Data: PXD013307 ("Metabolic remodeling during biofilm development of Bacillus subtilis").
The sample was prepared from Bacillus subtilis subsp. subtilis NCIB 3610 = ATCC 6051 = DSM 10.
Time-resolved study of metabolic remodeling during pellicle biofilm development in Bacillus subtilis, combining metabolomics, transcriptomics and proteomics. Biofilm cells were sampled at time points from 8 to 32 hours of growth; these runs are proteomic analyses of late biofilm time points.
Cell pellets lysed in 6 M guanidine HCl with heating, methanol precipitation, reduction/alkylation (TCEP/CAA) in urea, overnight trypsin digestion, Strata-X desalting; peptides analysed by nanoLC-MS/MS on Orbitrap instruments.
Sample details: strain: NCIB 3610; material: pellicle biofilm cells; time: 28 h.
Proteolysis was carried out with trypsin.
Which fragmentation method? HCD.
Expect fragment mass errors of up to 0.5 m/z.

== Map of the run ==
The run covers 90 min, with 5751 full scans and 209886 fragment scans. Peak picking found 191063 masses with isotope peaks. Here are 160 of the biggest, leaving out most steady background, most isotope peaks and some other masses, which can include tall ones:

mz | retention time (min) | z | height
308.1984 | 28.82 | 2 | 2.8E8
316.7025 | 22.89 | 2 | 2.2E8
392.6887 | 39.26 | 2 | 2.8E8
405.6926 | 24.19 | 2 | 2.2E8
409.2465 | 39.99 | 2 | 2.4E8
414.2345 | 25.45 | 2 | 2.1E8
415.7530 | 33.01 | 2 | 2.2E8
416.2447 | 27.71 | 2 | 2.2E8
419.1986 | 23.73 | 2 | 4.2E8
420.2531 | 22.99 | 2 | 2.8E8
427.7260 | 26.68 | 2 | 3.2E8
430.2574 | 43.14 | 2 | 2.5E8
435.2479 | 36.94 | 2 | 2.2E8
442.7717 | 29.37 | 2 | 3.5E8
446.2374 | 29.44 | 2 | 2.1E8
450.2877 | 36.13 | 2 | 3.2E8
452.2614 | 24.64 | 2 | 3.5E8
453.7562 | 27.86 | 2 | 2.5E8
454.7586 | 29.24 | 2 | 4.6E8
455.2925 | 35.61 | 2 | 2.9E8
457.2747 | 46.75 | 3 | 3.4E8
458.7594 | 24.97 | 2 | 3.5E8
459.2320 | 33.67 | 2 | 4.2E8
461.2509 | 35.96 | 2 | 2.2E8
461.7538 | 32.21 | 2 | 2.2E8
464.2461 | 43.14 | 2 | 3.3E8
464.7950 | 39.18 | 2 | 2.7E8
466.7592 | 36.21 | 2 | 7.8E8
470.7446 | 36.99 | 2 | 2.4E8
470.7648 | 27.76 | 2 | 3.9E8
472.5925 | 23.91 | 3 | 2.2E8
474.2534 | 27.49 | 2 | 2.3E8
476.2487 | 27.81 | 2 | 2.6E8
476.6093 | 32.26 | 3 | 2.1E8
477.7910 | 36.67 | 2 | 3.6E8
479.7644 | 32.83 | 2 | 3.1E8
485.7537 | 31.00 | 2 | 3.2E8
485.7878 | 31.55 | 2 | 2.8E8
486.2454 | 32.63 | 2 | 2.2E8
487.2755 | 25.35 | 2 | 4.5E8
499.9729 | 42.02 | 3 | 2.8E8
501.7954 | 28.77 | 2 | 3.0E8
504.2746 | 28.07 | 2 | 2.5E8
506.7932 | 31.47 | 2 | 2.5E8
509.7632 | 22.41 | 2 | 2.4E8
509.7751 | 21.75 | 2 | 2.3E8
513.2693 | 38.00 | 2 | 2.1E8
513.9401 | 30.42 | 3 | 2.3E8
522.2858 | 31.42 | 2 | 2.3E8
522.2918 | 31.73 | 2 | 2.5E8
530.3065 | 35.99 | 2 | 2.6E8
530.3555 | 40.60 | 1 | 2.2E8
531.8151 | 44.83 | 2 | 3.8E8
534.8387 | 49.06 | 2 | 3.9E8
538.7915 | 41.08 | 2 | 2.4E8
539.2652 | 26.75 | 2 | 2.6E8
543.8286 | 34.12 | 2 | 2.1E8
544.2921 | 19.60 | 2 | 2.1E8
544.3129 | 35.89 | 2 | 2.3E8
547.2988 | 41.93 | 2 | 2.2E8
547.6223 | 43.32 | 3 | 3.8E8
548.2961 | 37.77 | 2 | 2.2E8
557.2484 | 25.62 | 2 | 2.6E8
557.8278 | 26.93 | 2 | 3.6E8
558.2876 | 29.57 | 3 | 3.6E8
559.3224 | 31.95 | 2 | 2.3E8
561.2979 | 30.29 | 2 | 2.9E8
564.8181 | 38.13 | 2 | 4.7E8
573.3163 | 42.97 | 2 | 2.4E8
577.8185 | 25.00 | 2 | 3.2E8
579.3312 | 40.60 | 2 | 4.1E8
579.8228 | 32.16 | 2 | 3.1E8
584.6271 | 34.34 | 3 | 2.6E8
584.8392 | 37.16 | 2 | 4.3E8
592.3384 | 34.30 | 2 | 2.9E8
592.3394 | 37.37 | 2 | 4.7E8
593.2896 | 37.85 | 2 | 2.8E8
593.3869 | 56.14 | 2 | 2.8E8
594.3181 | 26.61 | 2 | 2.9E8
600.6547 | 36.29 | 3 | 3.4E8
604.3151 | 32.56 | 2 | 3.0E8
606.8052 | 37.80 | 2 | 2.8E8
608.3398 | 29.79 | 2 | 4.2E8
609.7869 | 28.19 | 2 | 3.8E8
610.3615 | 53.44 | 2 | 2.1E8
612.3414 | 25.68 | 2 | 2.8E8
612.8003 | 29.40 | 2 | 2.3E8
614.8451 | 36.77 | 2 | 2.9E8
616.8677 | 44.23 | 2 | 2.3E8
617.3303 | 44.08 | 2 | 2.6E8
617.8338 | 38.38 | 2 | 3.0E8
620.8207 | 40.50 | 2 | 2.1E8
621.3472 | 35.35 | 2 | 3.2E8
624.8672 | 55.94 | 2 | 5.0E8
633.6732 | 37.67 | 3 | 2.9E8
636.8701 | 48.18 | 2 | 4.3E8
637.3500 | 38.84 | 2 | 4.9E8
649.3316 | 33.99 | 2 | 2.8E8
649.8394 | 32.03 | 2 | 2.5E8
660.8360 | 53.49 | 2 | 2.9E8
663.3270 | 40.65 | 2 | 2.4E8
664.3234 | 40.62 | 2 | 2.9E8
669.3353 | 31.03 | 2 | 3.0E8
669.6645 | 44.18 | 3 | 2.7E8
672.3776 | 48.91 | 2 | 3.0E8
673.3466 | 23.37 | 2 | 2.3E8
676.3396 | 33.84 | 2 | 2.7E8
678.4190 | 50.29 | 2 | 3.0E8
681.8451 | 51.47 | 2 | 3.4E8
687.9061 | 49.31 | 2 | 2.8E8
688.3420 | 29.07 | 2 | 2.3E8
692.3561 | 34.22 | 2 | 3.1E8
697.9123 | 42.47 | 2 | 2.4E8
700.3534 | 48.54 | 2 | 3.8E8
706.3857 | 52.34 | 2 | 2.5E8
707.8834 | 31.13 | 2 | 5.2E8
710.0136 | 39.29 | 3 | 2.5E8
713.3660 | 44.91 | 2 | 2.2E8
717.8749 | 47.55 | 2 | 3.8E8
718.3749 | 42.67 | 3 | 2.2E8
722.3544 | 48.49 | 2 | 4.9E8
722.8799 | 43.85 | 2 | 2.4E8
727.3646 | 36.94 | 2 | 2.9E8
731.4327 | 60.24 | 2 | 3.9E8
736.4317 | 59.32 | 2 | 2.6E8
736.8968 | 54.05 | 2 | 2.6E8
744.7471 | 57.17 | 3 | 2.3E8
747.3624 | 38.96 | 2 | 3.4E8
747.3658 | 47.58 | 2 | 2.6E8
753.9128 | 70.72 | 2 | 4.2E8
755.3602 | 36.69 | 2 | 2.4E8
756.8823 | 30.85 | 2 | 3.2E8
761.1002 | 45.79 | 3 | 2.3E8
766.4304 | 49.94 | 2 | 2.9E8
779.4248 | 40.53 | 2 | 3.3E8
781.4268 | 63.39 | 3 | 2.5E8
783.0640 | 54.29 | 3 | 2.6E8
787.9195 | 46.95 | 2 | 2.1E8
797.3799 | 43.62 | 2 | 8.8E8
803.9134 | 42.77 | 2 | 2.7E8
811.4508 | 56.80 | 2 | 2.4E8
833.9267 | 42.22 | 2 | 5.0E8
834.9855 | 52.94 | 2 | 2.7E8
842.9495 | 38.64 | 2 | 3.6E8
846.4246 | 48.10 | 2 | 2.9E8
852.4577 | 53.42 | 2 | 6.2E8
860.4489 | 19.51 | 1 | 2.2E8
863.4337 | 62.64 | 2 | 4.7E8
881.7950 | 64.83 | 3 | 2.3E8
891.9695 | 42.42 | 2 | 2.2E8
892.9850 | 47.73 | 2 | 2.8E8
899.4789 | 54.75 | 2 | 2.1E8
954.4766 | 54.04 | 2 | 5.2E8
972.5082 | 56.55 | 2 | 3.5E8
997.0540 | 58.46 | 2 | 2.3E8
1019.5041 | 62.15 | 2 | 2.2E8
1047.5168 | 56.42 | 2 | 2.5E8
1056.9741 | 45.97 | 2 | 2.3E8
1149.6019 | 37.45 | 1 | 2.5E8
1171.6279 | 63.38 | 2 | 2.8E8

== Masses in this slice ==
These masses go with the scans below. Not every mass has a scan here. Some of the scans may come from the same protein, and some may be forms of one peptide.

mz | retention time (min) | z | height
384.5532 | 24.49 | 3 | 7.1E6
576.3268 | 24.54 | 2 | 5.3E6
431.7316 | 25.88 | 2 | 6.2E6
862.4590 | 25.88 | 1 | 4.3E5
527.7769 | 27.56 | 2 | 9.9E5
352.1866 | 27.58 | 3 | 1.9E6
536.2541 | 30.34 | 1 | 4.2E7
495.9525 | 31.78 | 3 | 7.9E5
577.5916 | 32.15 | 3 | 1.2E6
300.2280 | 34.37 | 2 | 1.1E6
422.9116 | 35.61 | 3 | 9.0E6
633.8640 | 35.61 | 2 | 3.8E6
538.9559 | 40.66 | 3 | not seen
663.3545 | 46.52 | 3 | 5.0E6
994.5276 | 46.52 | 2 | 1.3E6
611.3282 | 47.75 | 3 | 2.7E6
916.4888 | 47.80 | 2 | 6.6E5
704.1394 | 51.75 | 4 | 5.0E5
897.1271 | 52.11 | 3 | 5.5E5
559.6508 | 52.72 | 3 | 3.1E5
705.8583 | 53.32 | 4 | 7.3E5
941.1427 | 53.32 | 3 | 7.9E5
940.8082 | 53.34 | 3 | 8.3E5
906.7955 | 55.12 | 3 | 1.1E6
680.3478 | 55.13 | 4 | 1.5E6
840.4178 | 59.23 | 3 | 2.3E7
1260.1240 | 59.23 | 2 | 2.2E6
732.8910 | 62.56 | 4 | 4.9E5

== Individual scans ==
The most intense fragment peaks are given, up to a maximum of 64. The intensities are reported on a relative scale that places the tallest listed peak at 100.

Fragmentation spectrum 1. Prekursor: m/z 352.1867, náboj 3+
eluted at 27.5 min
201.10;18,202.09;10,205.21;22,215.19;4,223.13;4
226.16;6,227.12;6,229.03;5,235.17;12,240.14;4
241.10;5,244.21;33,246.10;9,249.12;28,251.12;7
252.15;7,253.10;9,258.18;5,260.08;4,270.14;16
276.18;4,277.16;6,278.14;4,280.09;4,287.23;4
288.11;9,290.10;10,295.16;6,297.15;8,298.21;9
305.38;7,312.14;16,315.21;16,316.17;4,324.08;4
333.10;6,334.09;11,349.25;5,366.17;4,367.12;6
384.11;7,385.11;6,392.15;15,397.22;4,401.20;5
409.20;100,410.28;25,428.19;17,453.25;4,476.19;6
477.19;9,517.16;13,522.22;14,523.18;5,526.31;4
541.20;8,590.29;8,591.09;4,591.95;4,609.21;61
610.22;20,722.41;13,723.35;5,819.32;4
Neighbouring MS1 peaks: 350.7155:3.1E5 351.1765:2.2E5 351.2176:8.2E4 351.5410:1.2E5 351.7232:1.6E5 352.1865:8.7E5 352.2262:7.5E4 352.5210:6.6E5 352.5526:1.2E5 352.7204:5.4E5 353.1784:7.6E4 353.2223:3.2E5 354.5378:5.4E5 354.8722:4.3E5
ID: MNSLSLPHR
Probability correct: 0.99
From: Uncharacterized protein YcsD (ycsD, P42961)
Fragment annotation: [(205.21, "y(3)^2"), (229.03, "b(2)-17"), (246.10, "b(2)"), (295.16, "y(2)-17"), (312.14, "y(2)"), (333.10, "b(3)"), (392.15, "y(3)-17"), (409.20, "y(3)"), (410.28, "y(3) iso1"), (428.19, "b(4)-18"), (522.22, "y(4)"), (523.18, "y(4) iso1"), (609.21, "y(5)"), (610.22, "y(5) iso1"), (722.41, "y(6)"), (723.35, "y(6) iso1")]

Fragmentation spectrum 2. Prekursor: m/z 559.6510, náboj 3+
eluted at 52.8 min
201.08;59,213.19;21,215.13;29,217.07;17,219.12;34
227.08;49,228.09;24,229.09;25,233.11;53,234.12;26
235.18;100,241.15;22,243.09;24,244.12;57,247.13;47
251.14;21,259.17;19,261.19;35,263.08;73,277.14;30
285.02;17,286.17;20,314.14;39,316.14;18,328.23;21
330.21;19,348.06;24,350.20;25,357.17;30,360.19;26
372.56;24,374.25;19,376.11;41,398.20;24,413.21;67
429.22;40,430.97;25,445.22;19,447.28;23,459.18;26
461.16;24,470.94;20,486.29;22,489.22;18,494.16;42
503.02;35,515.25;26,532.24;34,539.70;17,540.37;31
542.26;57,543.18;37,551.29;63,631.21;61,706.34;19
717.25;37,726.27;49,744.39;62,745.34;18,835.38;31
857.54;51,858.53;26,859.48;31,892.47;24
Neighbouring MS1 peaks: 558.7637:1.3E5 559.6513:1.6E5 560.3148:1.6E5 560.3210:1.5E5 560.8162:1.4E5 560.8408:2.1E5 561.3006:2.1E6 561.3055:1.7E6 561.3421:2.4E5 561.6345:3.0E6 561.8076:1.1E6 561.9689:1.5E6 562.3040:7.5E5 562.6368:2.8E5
ID: LIEENPFQLVHLPK
Probability correct: 0.90
From: Tyrosine recombinase XerC (xerC, P39776)
Fragment annotation: [(227.08, "b(2)"), (244.12, "y(2)"), (328.23, "a(3) or y(8)^3"), (357.17, "y(3)"), (486.29, "b(8)^2"), (494.16, "y(4)"), (539.70, "y(9)^2"), (706.34, "y(6)"), (717.25, "b(12)^2"), (726.27, "y(12)^2")]

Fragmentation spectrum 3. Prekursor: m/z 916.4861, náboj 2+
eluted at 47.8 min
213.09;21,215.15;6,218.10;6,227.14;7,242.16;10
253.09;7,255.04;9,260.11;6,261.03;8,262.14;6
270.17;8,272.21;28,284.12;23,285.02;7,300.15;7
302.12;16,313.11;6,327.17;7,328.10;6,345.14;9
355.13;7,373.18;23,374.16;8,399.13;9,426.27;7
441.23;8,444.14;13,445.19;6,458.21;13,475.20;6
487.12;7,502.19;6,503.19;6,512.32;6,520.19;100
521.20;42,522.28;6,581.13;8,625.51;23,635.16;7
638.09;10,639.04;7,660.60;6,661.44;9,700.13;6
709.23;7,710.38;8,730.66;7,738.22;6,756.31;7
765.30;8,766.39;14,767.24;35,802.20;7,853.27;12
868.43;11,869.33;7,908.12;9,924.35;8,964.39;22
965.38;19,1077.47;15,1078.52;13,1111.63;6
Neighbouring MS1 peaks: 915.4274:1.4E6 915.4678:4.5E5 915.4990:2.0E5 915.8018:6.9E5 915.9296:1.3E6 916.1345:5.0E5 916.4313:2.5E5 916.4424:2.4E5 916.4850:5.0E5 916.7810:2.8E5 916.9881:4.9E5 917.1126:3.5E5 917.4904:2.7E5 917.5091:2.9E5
ID: WIPDAPDLSQGAHALLK
Probability correct: 0.99
From: Uncharacterized protein YqeB (yqeB, P54447)
Fragment annotation: [(242.16, "y(2)-18"), (260.11, "y(2)"), (272.21, "a(2)"), (300.15, "b(2)"), (355.13, "y(3)-18"), (373.18, "y(3)"), (426.27, "y(4)-18"), (444.14, "y(4)"), (581.13, "y(5)"), (625.51, "y(12)^2"), (635.16, "y(6)-17"), (709.23, "y(7)"), (767.24, "y(15)^2 or a(7)"), (924.35, "y(9)")]

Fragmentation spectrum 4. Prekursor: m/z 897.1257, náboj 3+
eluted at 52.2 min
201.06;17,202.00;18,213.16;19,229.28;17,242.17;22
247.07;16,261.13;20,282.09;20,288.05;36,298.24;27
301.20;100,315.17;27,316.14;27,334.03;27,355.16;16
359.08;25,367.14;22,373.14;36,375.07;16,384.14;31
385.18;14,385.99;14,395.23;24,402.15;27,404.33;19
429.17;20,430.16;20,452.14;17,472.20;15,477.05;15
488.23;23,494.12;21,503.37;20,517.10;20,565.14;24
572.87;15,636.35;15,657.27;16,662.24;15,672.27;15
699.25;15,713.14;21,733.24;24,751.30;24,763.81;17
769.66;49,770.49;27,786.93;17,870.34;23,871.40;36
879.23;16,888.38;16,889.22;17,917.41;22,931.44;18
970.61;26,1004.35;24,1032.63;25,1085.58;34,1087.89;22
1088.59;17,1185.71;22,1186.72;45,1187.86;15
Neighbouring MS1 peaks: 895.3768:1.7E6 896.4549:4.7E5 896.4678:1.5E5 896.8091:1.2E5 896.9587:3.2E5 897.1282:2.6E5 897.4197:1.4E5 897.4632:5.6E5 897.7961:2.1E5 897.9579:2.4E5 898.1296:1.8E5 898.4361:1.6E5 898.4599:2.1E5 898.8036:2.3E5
ID: NSLSLPHRYPFLFIDGVTDSEPGK
Probability correct: 0.99
From: Uncharacterized protein YcsD (ycsD, P42961)
Fragment annotation: [(202.00, "b(2)"), (301.20, "y(3)"), (315.17, "b(3)"), (384.14, "b(4)-18"), (402.15, "b(4)"), (517.10, "y(5)"), (733.24, "y(7)"), (786.93, "b(13)^2"), (871.40, "y(9)-18"), (888.38, "b(8)-17"), (889.22, "y(9)"), (1004.35, "y(10)"), (1087.89, "y(19)^2")]

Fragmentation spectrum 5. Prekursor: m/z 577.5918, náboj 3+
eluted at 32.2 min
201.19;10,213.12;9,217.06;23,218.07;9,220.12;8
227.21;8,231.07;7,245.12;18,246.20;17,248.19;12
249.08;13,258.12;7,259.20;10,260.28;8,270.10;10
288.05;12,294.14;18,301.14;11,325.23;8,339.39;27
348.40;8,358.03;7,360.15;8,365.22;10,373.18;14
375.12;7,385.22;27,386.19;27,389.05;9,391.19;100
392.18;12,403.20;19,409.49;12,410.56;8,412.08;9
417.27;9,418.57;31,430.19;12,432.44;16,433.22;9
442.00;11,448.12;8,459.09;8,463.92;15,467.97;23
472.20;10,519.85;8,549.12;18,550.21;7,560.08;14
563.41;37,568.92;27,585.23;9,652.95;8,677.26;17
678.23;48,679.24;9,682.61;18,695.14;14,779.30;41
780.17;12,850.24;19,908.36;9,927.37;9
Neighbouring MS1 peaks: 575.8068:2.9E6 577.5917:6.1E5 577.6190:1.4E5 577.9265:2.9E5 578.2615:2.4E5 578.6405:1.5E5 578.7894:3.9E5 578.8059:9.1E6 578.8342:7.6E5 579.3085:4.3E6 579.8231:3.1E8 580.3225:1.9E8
ID: QHHYEWATDGDPFK
Probability correct: 0.99
From: Uncharacterized protein YqeB (yqeB, P54447)
Fragment annotation: [(249.08, "b(2)-17"), (294.14, "y(2)"), (373.18, "y(3)-18"), (375.12, "a(3)"), (391.19, "y(3)"), (392.18, "y(3) iso1"), (403.20, "b(3)"), (563.41, "y(5)"), (585.23, "b(9)^2"), (677.26, "b(5)-18"), (678.23, "y(6)"), (679.24, "y(6) iso1"), (779.30, "y(7)"), (780.17, "y(7) iso1")]

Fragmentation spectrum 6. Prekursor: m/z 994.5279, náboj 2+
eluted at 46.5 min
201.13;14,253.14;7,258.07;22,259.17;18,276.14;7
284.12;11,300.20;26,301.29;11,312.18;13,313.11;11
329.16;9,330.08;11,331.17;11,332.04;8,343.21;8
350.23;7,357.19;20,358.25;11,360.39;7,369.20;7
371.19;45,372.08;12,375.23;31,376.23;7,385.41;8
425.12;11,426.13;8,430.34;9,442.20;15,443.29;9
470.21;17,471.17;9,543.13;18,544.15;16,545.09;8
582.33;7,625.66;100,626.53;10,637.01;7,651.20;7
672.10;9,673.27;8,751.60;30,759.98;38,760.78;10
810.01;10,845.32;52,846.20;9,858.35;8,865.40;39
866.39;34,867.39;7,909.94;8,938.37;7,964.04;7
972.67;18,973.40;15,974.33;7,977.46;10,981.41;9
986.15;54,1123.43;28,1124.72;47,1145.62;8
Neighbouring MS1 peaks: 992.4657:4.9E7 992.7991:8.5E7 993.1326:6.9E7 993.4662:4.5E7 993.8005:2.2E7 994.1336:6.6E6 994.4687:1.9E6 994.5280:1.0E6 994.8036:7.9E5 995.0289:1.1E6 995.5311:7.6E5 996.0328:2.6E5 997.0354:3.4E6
ID: LGEAVPGDRLDLTFEVTR
Probability correct: 0.99
From: Uncharacterized protein YcsD (ycsD, P42961)
Fragment annotation: [(258.07, "y(2)-18"), (276.14, "y(2)"), (300.20, "b(3)"), (343.21, "a(4)"), (357.19, "y(3)-18"), (371.19, "b(4)"), (372.08, "b(4) iso1"), (375.23, "y(3)"), (376.23, "y(3) iso1"), (442.20, "a(5)"), (470.21, "b(5)"), (625.66, "y(10)^2"), (651.20, "y(5)"), (759.98, "y(13)^2"), (845.32, "y(15)^2"), (865.40, "y(7)"), (909.94, "y(16)^2"), (1123.43, "b(11)")]

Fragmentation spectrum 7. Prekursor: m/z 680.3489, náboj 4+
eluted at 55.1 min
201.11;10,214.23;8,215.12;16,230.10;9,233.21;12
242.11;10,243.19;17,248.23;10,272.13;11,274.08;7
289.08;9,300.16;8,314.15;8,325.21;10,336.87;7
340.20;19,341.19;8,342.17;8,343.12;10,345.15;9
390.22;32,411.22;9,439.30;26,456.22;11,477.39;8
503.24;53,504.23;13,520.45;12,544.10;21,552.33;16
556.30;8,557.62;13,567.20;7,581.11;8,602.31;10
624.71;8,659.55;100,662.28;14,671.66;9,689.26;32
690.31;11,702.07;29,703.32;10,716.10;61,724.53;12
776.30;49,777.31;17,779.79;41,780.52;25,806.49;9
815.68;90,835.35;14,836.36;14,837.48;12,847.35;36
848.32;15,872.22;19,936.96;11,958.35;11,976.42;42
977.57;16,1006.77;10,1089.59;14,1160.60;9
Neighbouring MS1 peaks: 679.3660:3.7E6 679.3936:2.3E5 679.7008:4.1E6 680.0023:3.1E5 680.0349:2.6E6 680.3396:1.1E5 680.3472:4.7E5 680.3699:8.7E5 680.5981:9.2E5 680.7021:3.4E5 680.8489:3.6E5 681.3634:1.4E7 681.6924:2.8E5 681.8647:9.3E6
ID: AKGGTEVHFGEFGIQALEASWITNR
Probability correct: 0.99
From: Large ribosomal subunit protein uL16 (rplP, P14577)
Fragment annotation: [(289.08, "y(2)"), (314.15, "b(4)"), (345.15, "y(5)^2"), (390.22, "y(3)"), (503.24, "y(4)"), (504.23, "y(4) iso1"), (520.45, "b(15)^3"), (544.10, "b(6) or b(16)^3"), (581.11, "y(10)^2"), (624.71, "b(18)^3"), (659.55, "b(13)^2"), (689.26, "y(5)"), (690.31, "y(5) iso1"), (716.10, "b(14)^2"), (776.30, "y(6)"), (777.31, "y(6) iso1"), (779.79, "b(15)^2"), (806.49, "b(16)-18^2"), (815.68, "b(16)^2"), (847.35, "y(7)"), (848.32, "y(7) iso1"), (872.22, "b(17)^2"), (958.35, "y(8)-18"), (976.42, "y(8)"), (977.57, "y(8) iso1"), (1089.59, "y(9)"), (1160.60, "y(10)")]

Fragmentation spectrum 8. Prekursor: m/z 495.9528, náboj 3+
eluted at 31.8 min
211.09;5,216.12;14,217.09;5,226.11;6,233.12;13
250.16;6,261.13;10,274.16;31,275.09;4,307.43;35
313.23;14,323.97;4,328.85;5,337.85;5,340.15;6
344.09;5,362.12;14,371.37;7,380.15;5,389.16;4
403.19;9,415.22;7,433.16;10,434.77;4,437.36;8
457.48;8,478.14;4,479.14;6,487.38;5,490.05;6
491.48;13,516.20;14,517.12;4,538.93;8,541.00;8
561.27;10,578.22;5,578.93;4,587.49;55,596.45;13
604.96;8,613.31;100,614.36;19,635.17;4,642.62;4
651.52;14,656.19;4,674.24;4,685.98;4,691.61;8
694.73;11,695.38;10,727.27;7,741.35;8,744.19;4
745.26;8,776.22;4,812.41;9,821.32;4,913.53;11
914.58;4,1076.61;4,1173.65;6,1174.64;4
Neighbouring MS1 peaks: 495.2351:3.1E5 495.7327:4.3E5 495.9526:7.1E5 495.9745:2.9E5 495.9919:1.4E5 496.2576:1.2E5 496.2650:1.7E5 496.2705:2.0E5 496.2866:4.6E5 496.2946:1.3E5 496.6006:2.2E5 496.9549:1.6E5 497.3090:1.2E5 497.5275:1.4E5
ID: PSKPYTAKPLEVR
Probability correct: 0.99
From: Large ribosomal subunit protein uL16 (rplP, P14577)
Fragment annotation: [(274.16, "y(2)"), (307.43, "y(5)^2"), (313.23, "b(3)"), (337.85, "b(6)^2"), (362.12, "b(10)^3 or y(6)-18^2"), (371.37, "y(6)^2"), (403.19, "y(3)"), (437.36, "b(8)^2"), (516.20, "y(4)"), (517.12, "y(4) iso1"), (538.93, "y(9)^2"), (587.49, "y(10)^2"), (613.31, "y(5)"), (614.36, "y(5) iso1"), (651.52, "y(11)^2"), (674.24, "b(6)"), (694.73, "y(12)^2"), (741.35, "y(6)"), (745.26, "b(7)"), (812.41, "y(7)"), (913.53, "y(8)"), (914.58, "y(8) iso1"), (1076.61, "y(9)"), (1173.65, "y(10)"), (1174.64, "y(10) iso1")]

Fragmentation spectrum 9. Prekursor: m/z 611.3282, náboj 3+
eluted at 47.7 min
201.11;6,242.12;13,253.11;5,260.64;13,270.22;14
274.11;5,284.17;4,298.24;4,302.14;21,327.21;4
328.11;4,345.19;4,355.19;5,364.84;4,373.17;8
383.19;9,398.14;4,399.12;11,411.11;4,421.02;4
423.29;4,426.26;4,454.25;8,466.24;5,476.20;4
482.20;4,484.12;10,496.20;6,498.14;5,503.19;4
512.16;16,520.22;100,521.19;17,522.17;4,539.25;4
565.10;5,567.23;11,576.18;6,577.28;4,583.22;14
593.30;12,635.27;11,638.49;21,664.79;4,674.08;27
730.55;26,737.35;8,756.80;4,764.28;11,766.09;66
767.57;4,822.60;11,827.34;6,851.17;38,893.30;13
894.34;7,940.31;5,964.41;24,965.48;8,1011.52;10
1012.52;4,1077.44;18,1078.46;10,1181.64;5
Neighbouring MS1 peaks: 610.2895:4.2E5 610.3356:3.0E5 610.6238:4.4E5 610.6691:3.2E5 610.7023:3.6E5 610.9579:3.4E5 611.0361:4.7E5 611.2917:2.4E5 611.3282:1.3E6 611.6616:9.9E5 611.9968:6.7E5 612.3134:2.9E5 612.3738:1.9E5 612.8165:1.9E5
ID: WIPDAPDLSQGAHALLK
Probability correct: 0.90
From: Uncharacterized protein YqeB (yqeB, P54447)
Fragment annotation: [(242.12, "y(2)-18"), (373.17, "y(3)"), (426.26, "y(4)-18"), (484.12, "a(4)"), (498.14, "b(9)^2"), (512.16, "b(4)"), (583.22, "b(5)"), (635.27, "y(6)-17"), (730.55, "b(14)^2")]

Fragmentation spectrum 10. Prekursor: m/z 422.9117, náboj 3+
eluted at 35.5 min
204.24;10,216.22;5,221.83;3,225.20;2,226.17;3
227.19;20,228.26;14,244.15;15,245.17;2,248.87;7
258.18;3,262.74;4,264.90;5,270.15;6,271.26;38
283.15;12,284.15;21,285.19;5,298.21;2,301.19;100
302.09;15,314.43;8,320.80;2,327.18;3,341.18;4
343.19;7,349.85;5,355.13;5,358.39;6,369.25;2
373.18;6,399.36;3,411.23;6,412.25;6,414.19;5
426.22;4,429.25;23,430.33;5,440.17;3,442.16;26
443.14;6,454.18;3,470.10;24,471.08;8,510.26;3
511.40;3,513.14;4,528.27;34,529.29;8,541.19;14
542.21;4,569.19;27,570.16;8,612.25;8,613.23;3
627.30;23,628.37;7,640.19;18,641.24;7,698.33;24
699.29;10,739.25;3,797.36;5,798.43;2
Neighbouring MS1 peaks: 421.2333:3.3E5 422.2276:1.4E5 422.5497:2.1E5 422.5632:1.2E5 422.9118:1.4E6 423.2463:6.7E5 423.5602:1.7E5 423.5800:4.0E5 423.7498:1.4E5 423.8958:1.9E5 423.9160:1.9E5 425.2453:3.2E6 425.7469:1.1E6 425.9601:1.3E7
ID: PEGWVAVVKPGK
Probability correct: 0.99
From: Large ribosomal subunit protein uL16 (rplP, P14577)
Fragment annotation: [(283.15, "y(3)-18"), (284.15, "b(3)"), (301.19, "y(3)"), (429.25, "y(4)"), (430.33, "y(4) iso1"), (442.16, "a(4)"), (470.10, "b(4)"), (471.08, "b(4) iso1"), (510.26, "y(5)-18"), (528.27, "y(5)"), (529.29, "y(5) iso1"), (541.19, "a(5)"), (569.19, "b(5)"), (570.16, "b(5) iso1"), (627.30, "y(6)"), (628.37, "y(6) iso1"), (640.19, "b(6)"), (641.24, "b(6) iso1"), (698.33, "y(7)"), (699.29, "y(7) iso1"), (739.25, "b(7)"), (797.36, "y(8)"), (798.43, "y(8) iso1")]

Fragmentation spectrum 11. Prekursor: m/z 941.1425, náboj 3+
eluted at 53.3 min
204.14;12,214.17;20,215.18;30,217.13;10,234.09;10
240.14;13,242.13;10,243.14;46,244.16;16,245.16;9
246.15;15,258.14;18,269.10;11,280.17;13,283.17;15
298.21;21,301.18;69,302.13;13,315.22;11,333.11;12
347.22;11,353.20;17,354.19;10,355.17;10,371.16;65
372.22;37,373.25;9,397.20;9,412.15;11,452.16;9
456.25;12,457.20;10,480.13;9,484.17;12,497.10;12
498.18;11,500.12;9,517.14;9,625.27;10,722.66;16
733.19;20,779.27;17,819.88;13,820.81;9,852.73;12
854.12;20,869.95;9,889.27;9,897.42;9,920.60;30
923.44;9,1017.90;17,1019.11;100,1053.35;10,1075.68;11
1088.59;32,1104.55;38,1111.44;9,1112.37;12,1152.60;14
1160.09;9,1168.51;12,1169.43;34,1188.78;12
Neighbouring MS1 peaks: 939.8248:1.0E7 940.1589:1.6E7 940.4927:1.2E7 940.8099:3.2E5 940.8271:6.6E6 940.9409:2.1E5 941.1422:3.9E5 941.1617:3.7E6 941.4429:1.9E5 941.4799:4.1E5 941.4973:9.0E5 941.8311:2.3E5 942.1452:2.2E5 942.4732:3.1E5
ID: MNSLSLPHRYPFLFIDGVTDSEPGK via the M+1 peak
Probability correct: 0.90
From: Uncharacterized protein YcsD (ycsD, P42961)
Fragment annotation: [(204.14, "y(2)"), (246.15, "b(2)"), (283.17, "y(3)-18"), (301.18, "y(3)"), (333.11, "b(3)"), (412.15, "y(4)-18"), (517.14, "y(5)"), (722.66, "b(12)^2"), (733.19, "y(7)"), (779.27, "b(13)^2"), (852.73, "b(14)^2"), (889.27, "y(9)"), (897.42, "y(24)^3"), (1152.60, "b(20)^2")]

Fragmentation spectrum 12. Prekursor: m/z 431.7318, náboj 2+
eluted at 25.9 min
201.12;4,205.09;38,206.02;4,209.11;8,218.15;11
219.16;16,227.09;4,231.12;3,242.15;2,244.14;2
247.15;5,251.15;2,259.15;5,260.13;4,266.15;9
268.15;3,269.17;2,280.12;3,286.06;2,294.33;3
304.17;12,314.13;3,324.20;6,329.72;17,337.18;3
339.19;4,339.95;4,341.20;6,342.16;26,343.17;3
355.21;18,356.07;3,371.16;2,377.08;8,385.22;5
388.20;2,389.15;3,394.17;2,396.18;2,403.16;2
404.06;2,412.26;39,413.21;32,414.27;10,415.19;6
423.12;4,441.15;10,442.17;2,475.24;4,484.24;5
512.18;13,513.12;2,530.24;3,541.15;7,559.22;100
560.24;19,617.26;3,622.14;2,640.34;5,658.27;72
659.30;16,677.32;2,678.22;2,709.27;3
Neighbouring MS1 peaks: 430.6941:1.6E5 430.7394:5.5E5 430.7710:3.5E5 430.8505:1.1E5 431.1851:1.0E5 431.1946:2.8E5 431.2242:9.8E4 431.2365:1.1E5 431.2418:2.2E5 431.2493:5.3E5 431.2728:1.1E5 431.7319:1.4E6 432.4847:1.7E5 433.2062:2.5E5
ID: GFVFGHAK
Probability correct: 0.99
From: Uncharacterized protein YcsD (ycsD, P42961)
Fragment annotation: [(201.12, "y(2)-17"), (205.09, "b(2)"), (218.15, "y(2)"), (286.06, "b(3)-18"), (304.17, "b(3)"), (329.72, "y(6)^2"), (337.18, "y(3)-18"), (355.21, "y(3)"), (356.07, "y(3) iso1"), (412.26, "y(4)"), (559.22, "y(5)"), (560.24, "y(5) iso1"), (658.27, "y(6)"), (659.30, "y(6) iso1")]

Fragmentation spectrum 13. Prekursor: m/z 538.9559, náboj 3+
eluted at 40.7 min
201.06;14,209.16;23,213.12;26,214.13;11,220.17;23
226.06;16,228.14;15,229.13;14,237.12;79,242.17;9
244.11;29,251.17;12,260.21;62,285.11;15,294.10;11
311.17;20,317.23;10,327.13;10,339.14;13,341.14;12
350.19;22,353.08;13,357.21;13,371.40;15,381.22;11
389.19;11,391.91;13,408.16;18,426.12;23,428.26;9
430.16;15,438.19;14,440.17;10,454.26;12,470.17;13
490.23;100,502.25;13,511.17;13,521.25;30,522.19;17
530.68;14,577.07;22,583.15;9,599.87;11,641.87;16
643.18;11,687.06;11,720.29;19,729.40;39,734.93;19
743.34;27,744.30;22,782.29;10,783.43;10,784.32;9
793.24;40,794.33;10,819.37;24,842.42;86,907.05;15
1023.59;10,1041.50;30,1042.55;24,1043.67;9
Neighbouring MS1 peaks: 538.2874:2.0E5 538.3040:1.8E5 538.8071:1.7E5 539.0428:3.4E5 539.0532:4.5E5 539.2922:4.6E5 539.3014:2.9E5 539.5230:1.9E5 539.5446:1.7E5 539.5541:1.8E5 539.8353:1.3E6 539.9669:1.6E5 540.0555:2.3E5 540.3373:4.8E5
ID: ELKTFVNFDFVQK
Probability correct: 0.95
From: Nickase (SC09_contig8orf00227, A0A0D1KED4)
Fragment annotation: [(237.12, "b(4)^2"), (357.21, "y(3)-17"), (371.40, "b(3)"), (454.26, "b(4)-18"), (490.23, "b(8)^2"), (521.25, "y(4)"), (687.06, "y(11)^2"), (743.34, "y(12)^2")]

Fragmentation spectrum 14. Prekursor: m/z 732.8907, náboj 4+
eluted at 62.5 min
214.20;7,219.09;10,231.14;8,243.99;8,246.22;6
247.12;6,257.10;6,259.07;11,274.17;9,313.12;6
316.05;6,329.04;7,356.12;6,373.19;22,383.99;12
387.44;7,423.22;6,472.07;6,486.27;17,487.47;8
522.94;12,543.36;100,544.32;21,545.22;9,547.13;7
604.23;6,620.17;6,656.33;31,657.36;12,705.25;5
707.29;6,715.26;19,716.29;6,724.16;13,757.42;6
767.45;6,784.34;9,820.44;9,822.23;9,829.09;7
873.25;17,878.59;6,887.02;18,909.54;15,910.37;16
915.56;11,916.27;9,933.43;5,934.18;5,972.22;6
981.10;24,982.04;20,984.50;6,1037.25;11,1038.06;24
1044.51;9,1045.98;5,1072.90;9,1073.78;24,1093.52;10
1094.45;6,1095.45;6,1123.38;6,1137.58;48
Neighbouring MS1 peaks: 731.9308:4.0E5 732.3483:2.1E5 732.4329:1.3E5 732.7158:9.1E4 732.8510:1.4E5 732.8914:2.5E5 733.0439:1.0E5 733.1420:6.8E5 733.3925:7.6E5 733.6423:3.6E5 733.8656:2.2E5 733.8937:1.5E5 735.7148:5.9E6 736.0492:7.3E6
ID: ALQDEEKDDIEEFRLELAQLGIVVR
Probability correct: 0.99
From: Uncharacterized protein YqeB (yqeB, P54447)
Fragment annotation: [(257.10, "y(2)-17"), (274.17, "y(2)"), (313.12, "b(3)"), (356.12, "y(3)-17"), (373.19, "y(3)"), (486.27, "y(4)"), (522.94, "b(9)^2"), (543.36, "y(5)"), (544.32, "y(5) iso1"), (656.33, "y(6)"), (657.36, "y(6) iso1"), (757.42, "y(13)^2"), (767.45, "y(7)-17"), (784.34, "y(7)"), (822.23, "y(14)^2"), (915.56, "y(23)^3"), (916.27, "b(15)^2"), (981.10, "b(16)^2"), (1044.51, "b(9)"), (1072.90, "b(18)^2")]

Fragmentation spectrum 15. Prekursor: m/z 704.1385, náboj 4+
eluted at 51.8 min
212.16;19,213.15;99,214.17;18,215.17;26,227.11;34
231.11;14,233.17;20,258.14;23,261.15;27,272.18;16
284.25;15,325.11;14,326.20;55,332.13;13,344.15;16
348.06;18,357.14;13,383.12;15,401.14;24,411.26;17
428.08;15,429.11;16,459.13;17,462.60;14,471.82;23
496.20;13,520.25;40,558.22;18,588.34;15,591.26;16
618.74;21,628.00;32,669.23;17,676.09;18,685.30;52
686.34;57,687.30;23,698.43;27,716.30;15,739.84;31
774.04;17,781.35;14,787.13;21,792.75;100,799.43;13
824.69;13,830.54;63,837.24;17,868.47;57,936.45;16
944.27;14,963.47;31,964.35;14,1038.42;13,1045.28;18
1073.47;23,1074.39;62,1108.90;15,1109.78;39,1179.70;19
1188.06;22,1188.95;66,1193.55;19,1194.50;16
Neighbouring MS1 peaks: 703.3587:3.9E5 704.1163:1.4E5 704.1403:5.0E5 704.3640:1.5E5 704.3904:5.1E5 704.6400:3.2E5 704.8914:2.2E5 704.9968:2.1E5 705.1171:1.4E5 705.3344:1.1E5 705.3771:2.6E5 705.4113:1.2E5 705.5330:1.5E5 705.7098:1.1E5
ID: LVLLGTAGYELVREEIDEKPVNVEK
Probability correct: 0.99
From: Uncharacterized protein YqeB (yqeB, P54447)
Fragment annotation: [(213.15, "b(2)"), (258.14, "y(2)-18"), (326.20, "b(3)"), (357.14, "y(3)-18"), (471.82, "y(8)^2"), (496.20, "b(5)"), (588.34, "y(5)"), (685.30, "y(6)"), (716.30, "y(18)^3"), (739.84, "y(19)^3"), (792.75, "y(13)^2 or y(21)^3"), (830.54, "y(22)^3"), (936.45, "b(17)^2"), (963.47, "y(16)^2"), (1045.28, "y(17)^2"), (1073.47, "y(18)^2"), (1108.90, "y(19)^2"), (1188.06, "y(21)^2")]

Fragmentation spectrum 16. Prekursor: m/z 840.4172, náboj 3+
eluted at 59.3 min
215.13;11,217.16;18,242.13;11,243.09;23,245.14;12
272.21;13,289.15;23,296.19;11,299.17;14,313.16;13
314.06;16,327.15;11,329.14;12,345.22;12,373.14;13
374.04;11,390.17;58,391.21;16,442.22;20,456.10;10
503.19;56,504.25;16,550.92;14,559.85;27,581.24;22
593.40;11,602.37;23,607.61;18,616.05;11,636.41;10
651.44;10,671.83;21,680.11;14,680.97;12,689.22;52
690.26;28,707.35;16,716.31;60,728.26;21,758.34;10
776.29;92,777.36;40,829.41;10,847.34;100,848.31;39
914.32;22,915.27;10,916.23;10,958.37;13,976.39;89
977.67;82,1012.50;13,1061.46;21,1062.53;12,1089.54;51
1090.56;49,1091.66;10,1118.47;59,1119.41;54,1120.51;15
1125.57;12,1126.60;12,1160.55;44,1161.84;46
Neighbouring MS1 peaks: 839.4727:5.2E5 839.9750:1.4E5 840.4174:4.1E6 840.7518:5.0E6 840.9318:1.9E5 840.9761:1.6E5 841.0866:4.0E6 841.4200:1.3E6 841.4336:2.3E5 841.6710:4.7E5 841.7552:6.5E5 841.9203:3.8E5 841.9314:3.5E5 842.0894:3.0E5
Against scan 7, this peptide measures about 199.14 Da lighter. The peaks in common include that scan's y(3), y(4), y(5), y(6), y(7), y(8), y(9) and y(10). Moved by the same mass, divided by the ion's charge: that scan's b(13)^2 to 559.85 (b(11)^2 here), b(16)^2 to 716.31 (b(14)^2 here).
ID: GGTEVHFGEFGIQALEASWITNR
Probability correct: 0.99
From: Large ribosomal subunit protein uL16 (rplP, P14577)
Fragment annotation: [(289.15, "y(2)"), (327.15, "b(4)-18"), (345.22, "y(5)^2 or b(4)"), (373.14, "y(3)-17"), (390.17, "y(3)"), (391.21, "y(3) iso1"), (503.19, "y(4)"), (504.25, "y(4) iso1"), (550.92, "b(11)-18^2"), (559.85, "b(11)^2"), (581.24, "b(6)"), (689.22, "y(5)"), (690.26, "y(5) iso1"), (716.31, "b(14)^2"), (728.26, "b(7)"), (758.34, "y(6)-18"), (776.29, "y(6)"), (777.36, "y(6) iso1"), (829.41, "y(7)-18"), (847.34, "y(7)"), (848.31, "y(7) iso1"), (914.32, "b(9)"), (915.27, "b(9) iso1"), (976.39, "y(8)"), (1061.46, "b(10)"), (1062.53, "b(10) iso1"), (1089.54, "y(9)"), (1118.47, "b(11)"), (1160.55, "y(10)")]

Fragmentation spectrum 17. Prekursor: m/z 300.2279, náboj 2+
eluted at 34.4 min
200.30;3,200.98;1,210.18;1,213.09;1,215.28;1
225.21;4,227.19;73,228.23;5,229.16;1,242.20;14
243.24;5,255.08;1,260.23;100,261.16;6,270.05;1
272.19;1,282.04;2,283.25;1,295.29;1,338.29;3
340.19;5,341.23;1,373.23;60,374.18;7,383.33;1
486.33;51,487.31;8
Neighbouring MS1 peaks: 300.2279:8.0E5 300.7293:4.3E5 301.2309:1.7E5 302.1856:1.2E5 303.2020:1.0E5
ID: not identified

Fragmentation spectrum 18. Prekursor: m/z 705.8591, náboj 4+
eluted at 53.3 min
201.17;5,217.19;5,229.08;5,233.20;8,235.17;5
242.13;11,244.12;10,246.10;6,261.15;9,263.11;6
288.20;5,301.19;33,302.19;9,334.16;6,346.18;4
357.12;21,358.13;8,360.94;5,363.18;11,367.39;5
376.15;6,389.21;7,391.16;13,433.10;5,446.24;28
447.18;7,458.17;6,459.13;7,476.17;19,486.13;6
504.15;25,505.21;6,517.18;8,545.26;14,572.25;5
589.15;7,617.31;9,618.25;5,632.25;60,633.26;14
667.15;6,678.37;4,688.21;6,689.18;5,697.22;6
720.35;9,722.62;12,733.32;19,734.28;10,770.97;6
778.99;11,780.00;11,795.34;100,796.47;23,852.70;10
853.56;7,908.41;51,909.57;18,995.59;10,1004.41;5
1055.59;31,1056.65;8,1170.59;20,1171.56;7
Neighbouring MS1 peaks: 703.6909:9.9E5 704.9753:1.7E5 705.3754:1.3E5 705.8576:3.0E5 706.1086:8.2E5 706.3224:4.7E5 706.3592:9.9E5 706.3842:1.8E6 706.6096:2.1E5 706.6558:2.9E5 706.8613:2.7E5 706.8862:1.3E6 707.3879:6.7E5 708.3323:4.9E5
Relative to scan 4, the neutral mass is about 131.05 Da heavier. Recurring here: scan 4's y(3), y(5), y(7) and y(10). Moved by the same mass, divided by the ion's charge: scan 4's b(3) to 446.24 (b(4) here), b(13)^2 to 852.70 (b(14)^2 here).
ID: MNSLSLPHRYPFLFIDGVTDSEPGK
Probability correct: 0.99
From: Uncharacterized protein YcsD (ycsD, P42961)
Fragment annotation: [(229.08, "b(2)-17"), (246.10, "b(2)"), (301.19, "y(3)"), (367.39, "y(7)^2"), (446.24, "b(4)"), (447.18, "b(4) iso1"), (517.18, "y(5)"), (632.25, "y(6)"), (633.26, "y(6) iso1"), (722.62, "b(12)^2"), (733.32, "y(7)"), (734.28, "y(7) iso1"), (778.99, "b(13)^2"), (852.70, "b(14)^2"), (1004.41, "y(10)")]

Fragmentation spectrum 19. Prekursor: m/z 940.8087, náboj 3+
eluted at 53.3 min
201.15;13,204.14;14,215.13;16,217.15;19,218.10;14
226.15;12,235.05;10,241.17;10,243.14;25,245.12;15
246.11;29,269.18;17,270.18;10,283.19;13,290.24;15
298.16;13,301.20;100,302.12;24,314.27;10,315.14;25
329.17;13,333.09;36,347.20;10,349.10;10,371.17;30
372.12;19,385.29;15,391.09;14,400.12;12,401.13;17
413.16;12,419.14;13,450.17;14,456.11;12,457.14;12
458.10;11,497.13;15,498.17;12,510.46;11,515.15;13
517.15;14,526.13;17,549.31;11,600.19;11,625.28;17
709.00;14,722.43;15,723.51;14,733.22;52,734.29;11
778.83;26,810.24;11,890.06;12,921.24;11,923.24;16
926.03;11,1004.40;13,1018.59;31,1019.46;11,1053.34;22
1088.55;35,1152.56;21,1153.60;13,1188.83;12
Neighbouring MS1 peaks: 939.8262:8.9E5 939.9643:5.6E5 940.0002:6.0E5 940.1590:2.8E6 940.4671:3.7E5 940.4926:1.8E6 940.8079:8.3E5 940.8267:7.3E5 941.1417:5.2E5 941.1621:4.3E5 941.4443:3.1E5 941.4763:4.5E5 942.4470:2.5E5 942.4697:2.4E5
The same neutral mass as scan 18, at another charge and at about the same time. Recurring here: scan 18's b(2), b(12)^2, b(13)^2, y(3), y(5), y(7) and y(10).
ID: MNSLSLPHRYPFLFIDGVTDSEPGK
Probability correct: 0.90
From: Uncharacterized protein YcsD (ycsD, P42961)
Fragment annotation: [(204.14, "y(2)"), (246.11, "b(2)"), (283.19, "y(3)-18"), (301.20, "y(3)"), (315.14, "b(3)-18"), (333.09, "b(3)"), (413.16, "y(4)-17"), (515.15, "b(5)-18"), (517.15, "y(5)"), (722.43, "b(12)^2"), (733.22, "y(7)"), (734.29, "y(7) iso1"), (778.83, "b(13)^2"), (1004.40, "y(10)"), (1018.59, "b(9)-18"), (1019.46, "b(9)-18 iso1"), (1152.56, "b(20)^2")]

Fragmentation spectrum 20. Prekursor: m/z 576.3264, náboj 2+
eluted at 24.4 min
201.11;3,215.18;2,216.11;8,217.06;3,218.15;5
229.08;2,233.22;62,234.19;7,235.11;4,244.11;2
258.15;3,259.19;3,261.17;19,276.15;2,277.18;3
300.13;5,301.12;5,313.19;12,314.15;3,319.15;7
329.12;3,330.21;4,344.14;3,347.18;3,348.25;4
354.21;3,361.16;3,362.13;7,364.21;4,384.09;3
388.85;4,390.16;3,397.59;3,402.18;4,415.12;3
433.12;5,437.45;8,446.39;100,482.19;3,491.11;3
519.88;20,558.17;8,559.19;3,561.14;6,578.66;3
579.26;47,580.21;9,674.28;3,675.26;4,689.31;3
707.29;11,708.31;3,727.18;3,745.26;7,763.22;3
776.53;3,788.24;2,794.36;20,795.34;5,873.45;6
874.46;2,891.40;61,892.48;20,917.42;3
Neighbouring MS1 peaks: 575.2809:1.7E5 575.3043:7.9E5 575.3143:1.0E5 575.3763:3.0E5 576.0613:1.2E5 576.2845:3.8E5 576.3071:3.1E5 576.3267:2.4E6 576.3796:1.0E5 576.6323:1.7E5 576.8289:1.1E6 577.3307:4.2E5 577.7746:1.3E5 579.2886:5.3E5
ID: IFPSKPYTAK
Probability correct: 0.99
From: Large ribosomal subunit protein uL16 (rplP, P14577)
Fragment annotation: [(201.11, "y(2)-17"), (218.15, "y(2)"), (233.22, "a(2)"), (261.17, "b(2)"), (319.15, "y(3)"), (330.21, "a(3)"), (437.45, "y(8)-18^2"), (446.39, "y(8)^2"), (482.19, "y(4)"), (519.88, "y(9)^2"), (579.26, "y(5)"), (580.21, "y(5) iso1"), (689.31, "y(6)-18"), (707.29, "y(6)"), (708.31, "y(6) iso1"), (794.36, "y(7)"), (795.34, "y(7) iso1"), (873.45, "y(8)-18"), (891.40, "y(8)"), (892.48, "y(8) iso1"), (917.42, "b(8)-17")]

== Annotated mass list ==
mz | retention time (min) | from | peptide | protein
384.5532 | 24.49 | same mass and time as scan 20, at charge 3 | IFPSKPYTAK | rplP
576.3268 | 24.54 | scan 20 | IFPSKPYTAK | rplP
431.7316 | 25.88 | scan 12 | GFVFGHAK | ycsD
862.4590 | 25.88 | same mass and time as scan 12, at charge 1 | GFVFGHAK | ycsD
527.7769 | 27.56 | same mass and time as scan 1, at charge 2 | MNSLSLPHR | ycsD
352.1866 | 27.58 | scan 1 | MNSLSLPHR | ycsD
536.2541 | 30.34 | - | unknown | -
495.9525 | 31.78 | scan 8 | PSKPYTAKPLEVR | rplP
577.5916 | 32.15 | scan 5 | QHHYEWATDGDPFK | yqeB
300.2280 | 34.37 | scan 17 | unknown | -
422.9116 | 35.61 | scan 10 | PEGWVAVVKPGK | rplP
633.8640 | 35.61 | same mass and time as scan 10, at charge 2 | PEGWVAVVKPGK | rplP
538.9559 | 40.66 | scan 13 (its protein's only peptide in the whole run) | ELKTFVNFDFVQK | Nickase (A0A0D1KED4) (rests on one peptide)
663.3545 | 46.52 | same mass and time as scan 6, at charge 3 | LGEAVPGDRLDLTFEVTR | ycsD
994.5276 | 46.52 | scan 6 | LGEAVPGDRLDLTFEVTR | ycsD
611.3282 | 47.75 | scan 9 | WIPDAPDLSQGAHALLK | yqeB
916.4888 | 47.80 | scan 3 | WIPDAPDLSQGAHALLK | yqeB
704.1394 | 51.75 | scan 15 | LVLLGTAGYELVREEIDEKPVNVEK | yqeB
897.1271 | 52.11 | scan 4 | NSLSLPHRYPFLFIDGVTDSEPGK | ycsD
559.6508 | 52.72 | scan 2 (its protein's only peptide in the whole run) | LIEENPFQLVHLPK | xerC (rests on one peptide)
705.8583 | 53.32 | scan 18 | MNSLSLPHRYPFLFIDGVTDSEPGK | ycsD
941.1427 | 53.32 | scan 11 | MNSLSLPHRYPFLFIDGVTDSEPGK via the M+1 peak | ycsD
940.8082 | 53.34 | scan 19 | MNSLSLPHRYPFLFIDGVTDSEPGK | ycsD
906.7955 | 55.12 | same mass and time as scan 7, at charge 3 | AKGGTEVHFGEFGIQALEASWITNR | rplP
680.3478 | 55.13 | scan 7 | AKGGTEVHFGEFGIQALEASWITNR | rplP
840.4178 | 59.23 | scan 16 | GGTEVHFGEFGIQALEASWITNR | rplP
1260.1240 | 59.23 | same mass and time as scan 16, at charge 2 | GGTEVHFGEFGIQALEASWITNR | rplP
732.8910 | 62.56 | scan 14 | ALQDEEKDDIEEFRLELAQLGIVVR | yqeB

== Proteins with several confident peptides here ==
- Scans 1, 4, 6, 11, 12, 18 and 19: 5 peptides of Uncharacterized protein YcsD (ycsD, P42961). These scans cover residues 1-25, 83-100 and 104-111 of its 130 residues.
- Scans 3, 5, 9, 14 and 15: 4 peptides of Uncharacterized protein YqeB (yqeB, P54447). These scans cover residues 124-148, 152-165, 171-187 and 192-216 of its 240 residues.
- Scans 7, 8, 10, 16 and 20: 5 peptides of Large ribosomal subunit protein uL16 (rplP, P14577). These scans cover residues 21-45, 68-82 and 90-101 of its 144 residues.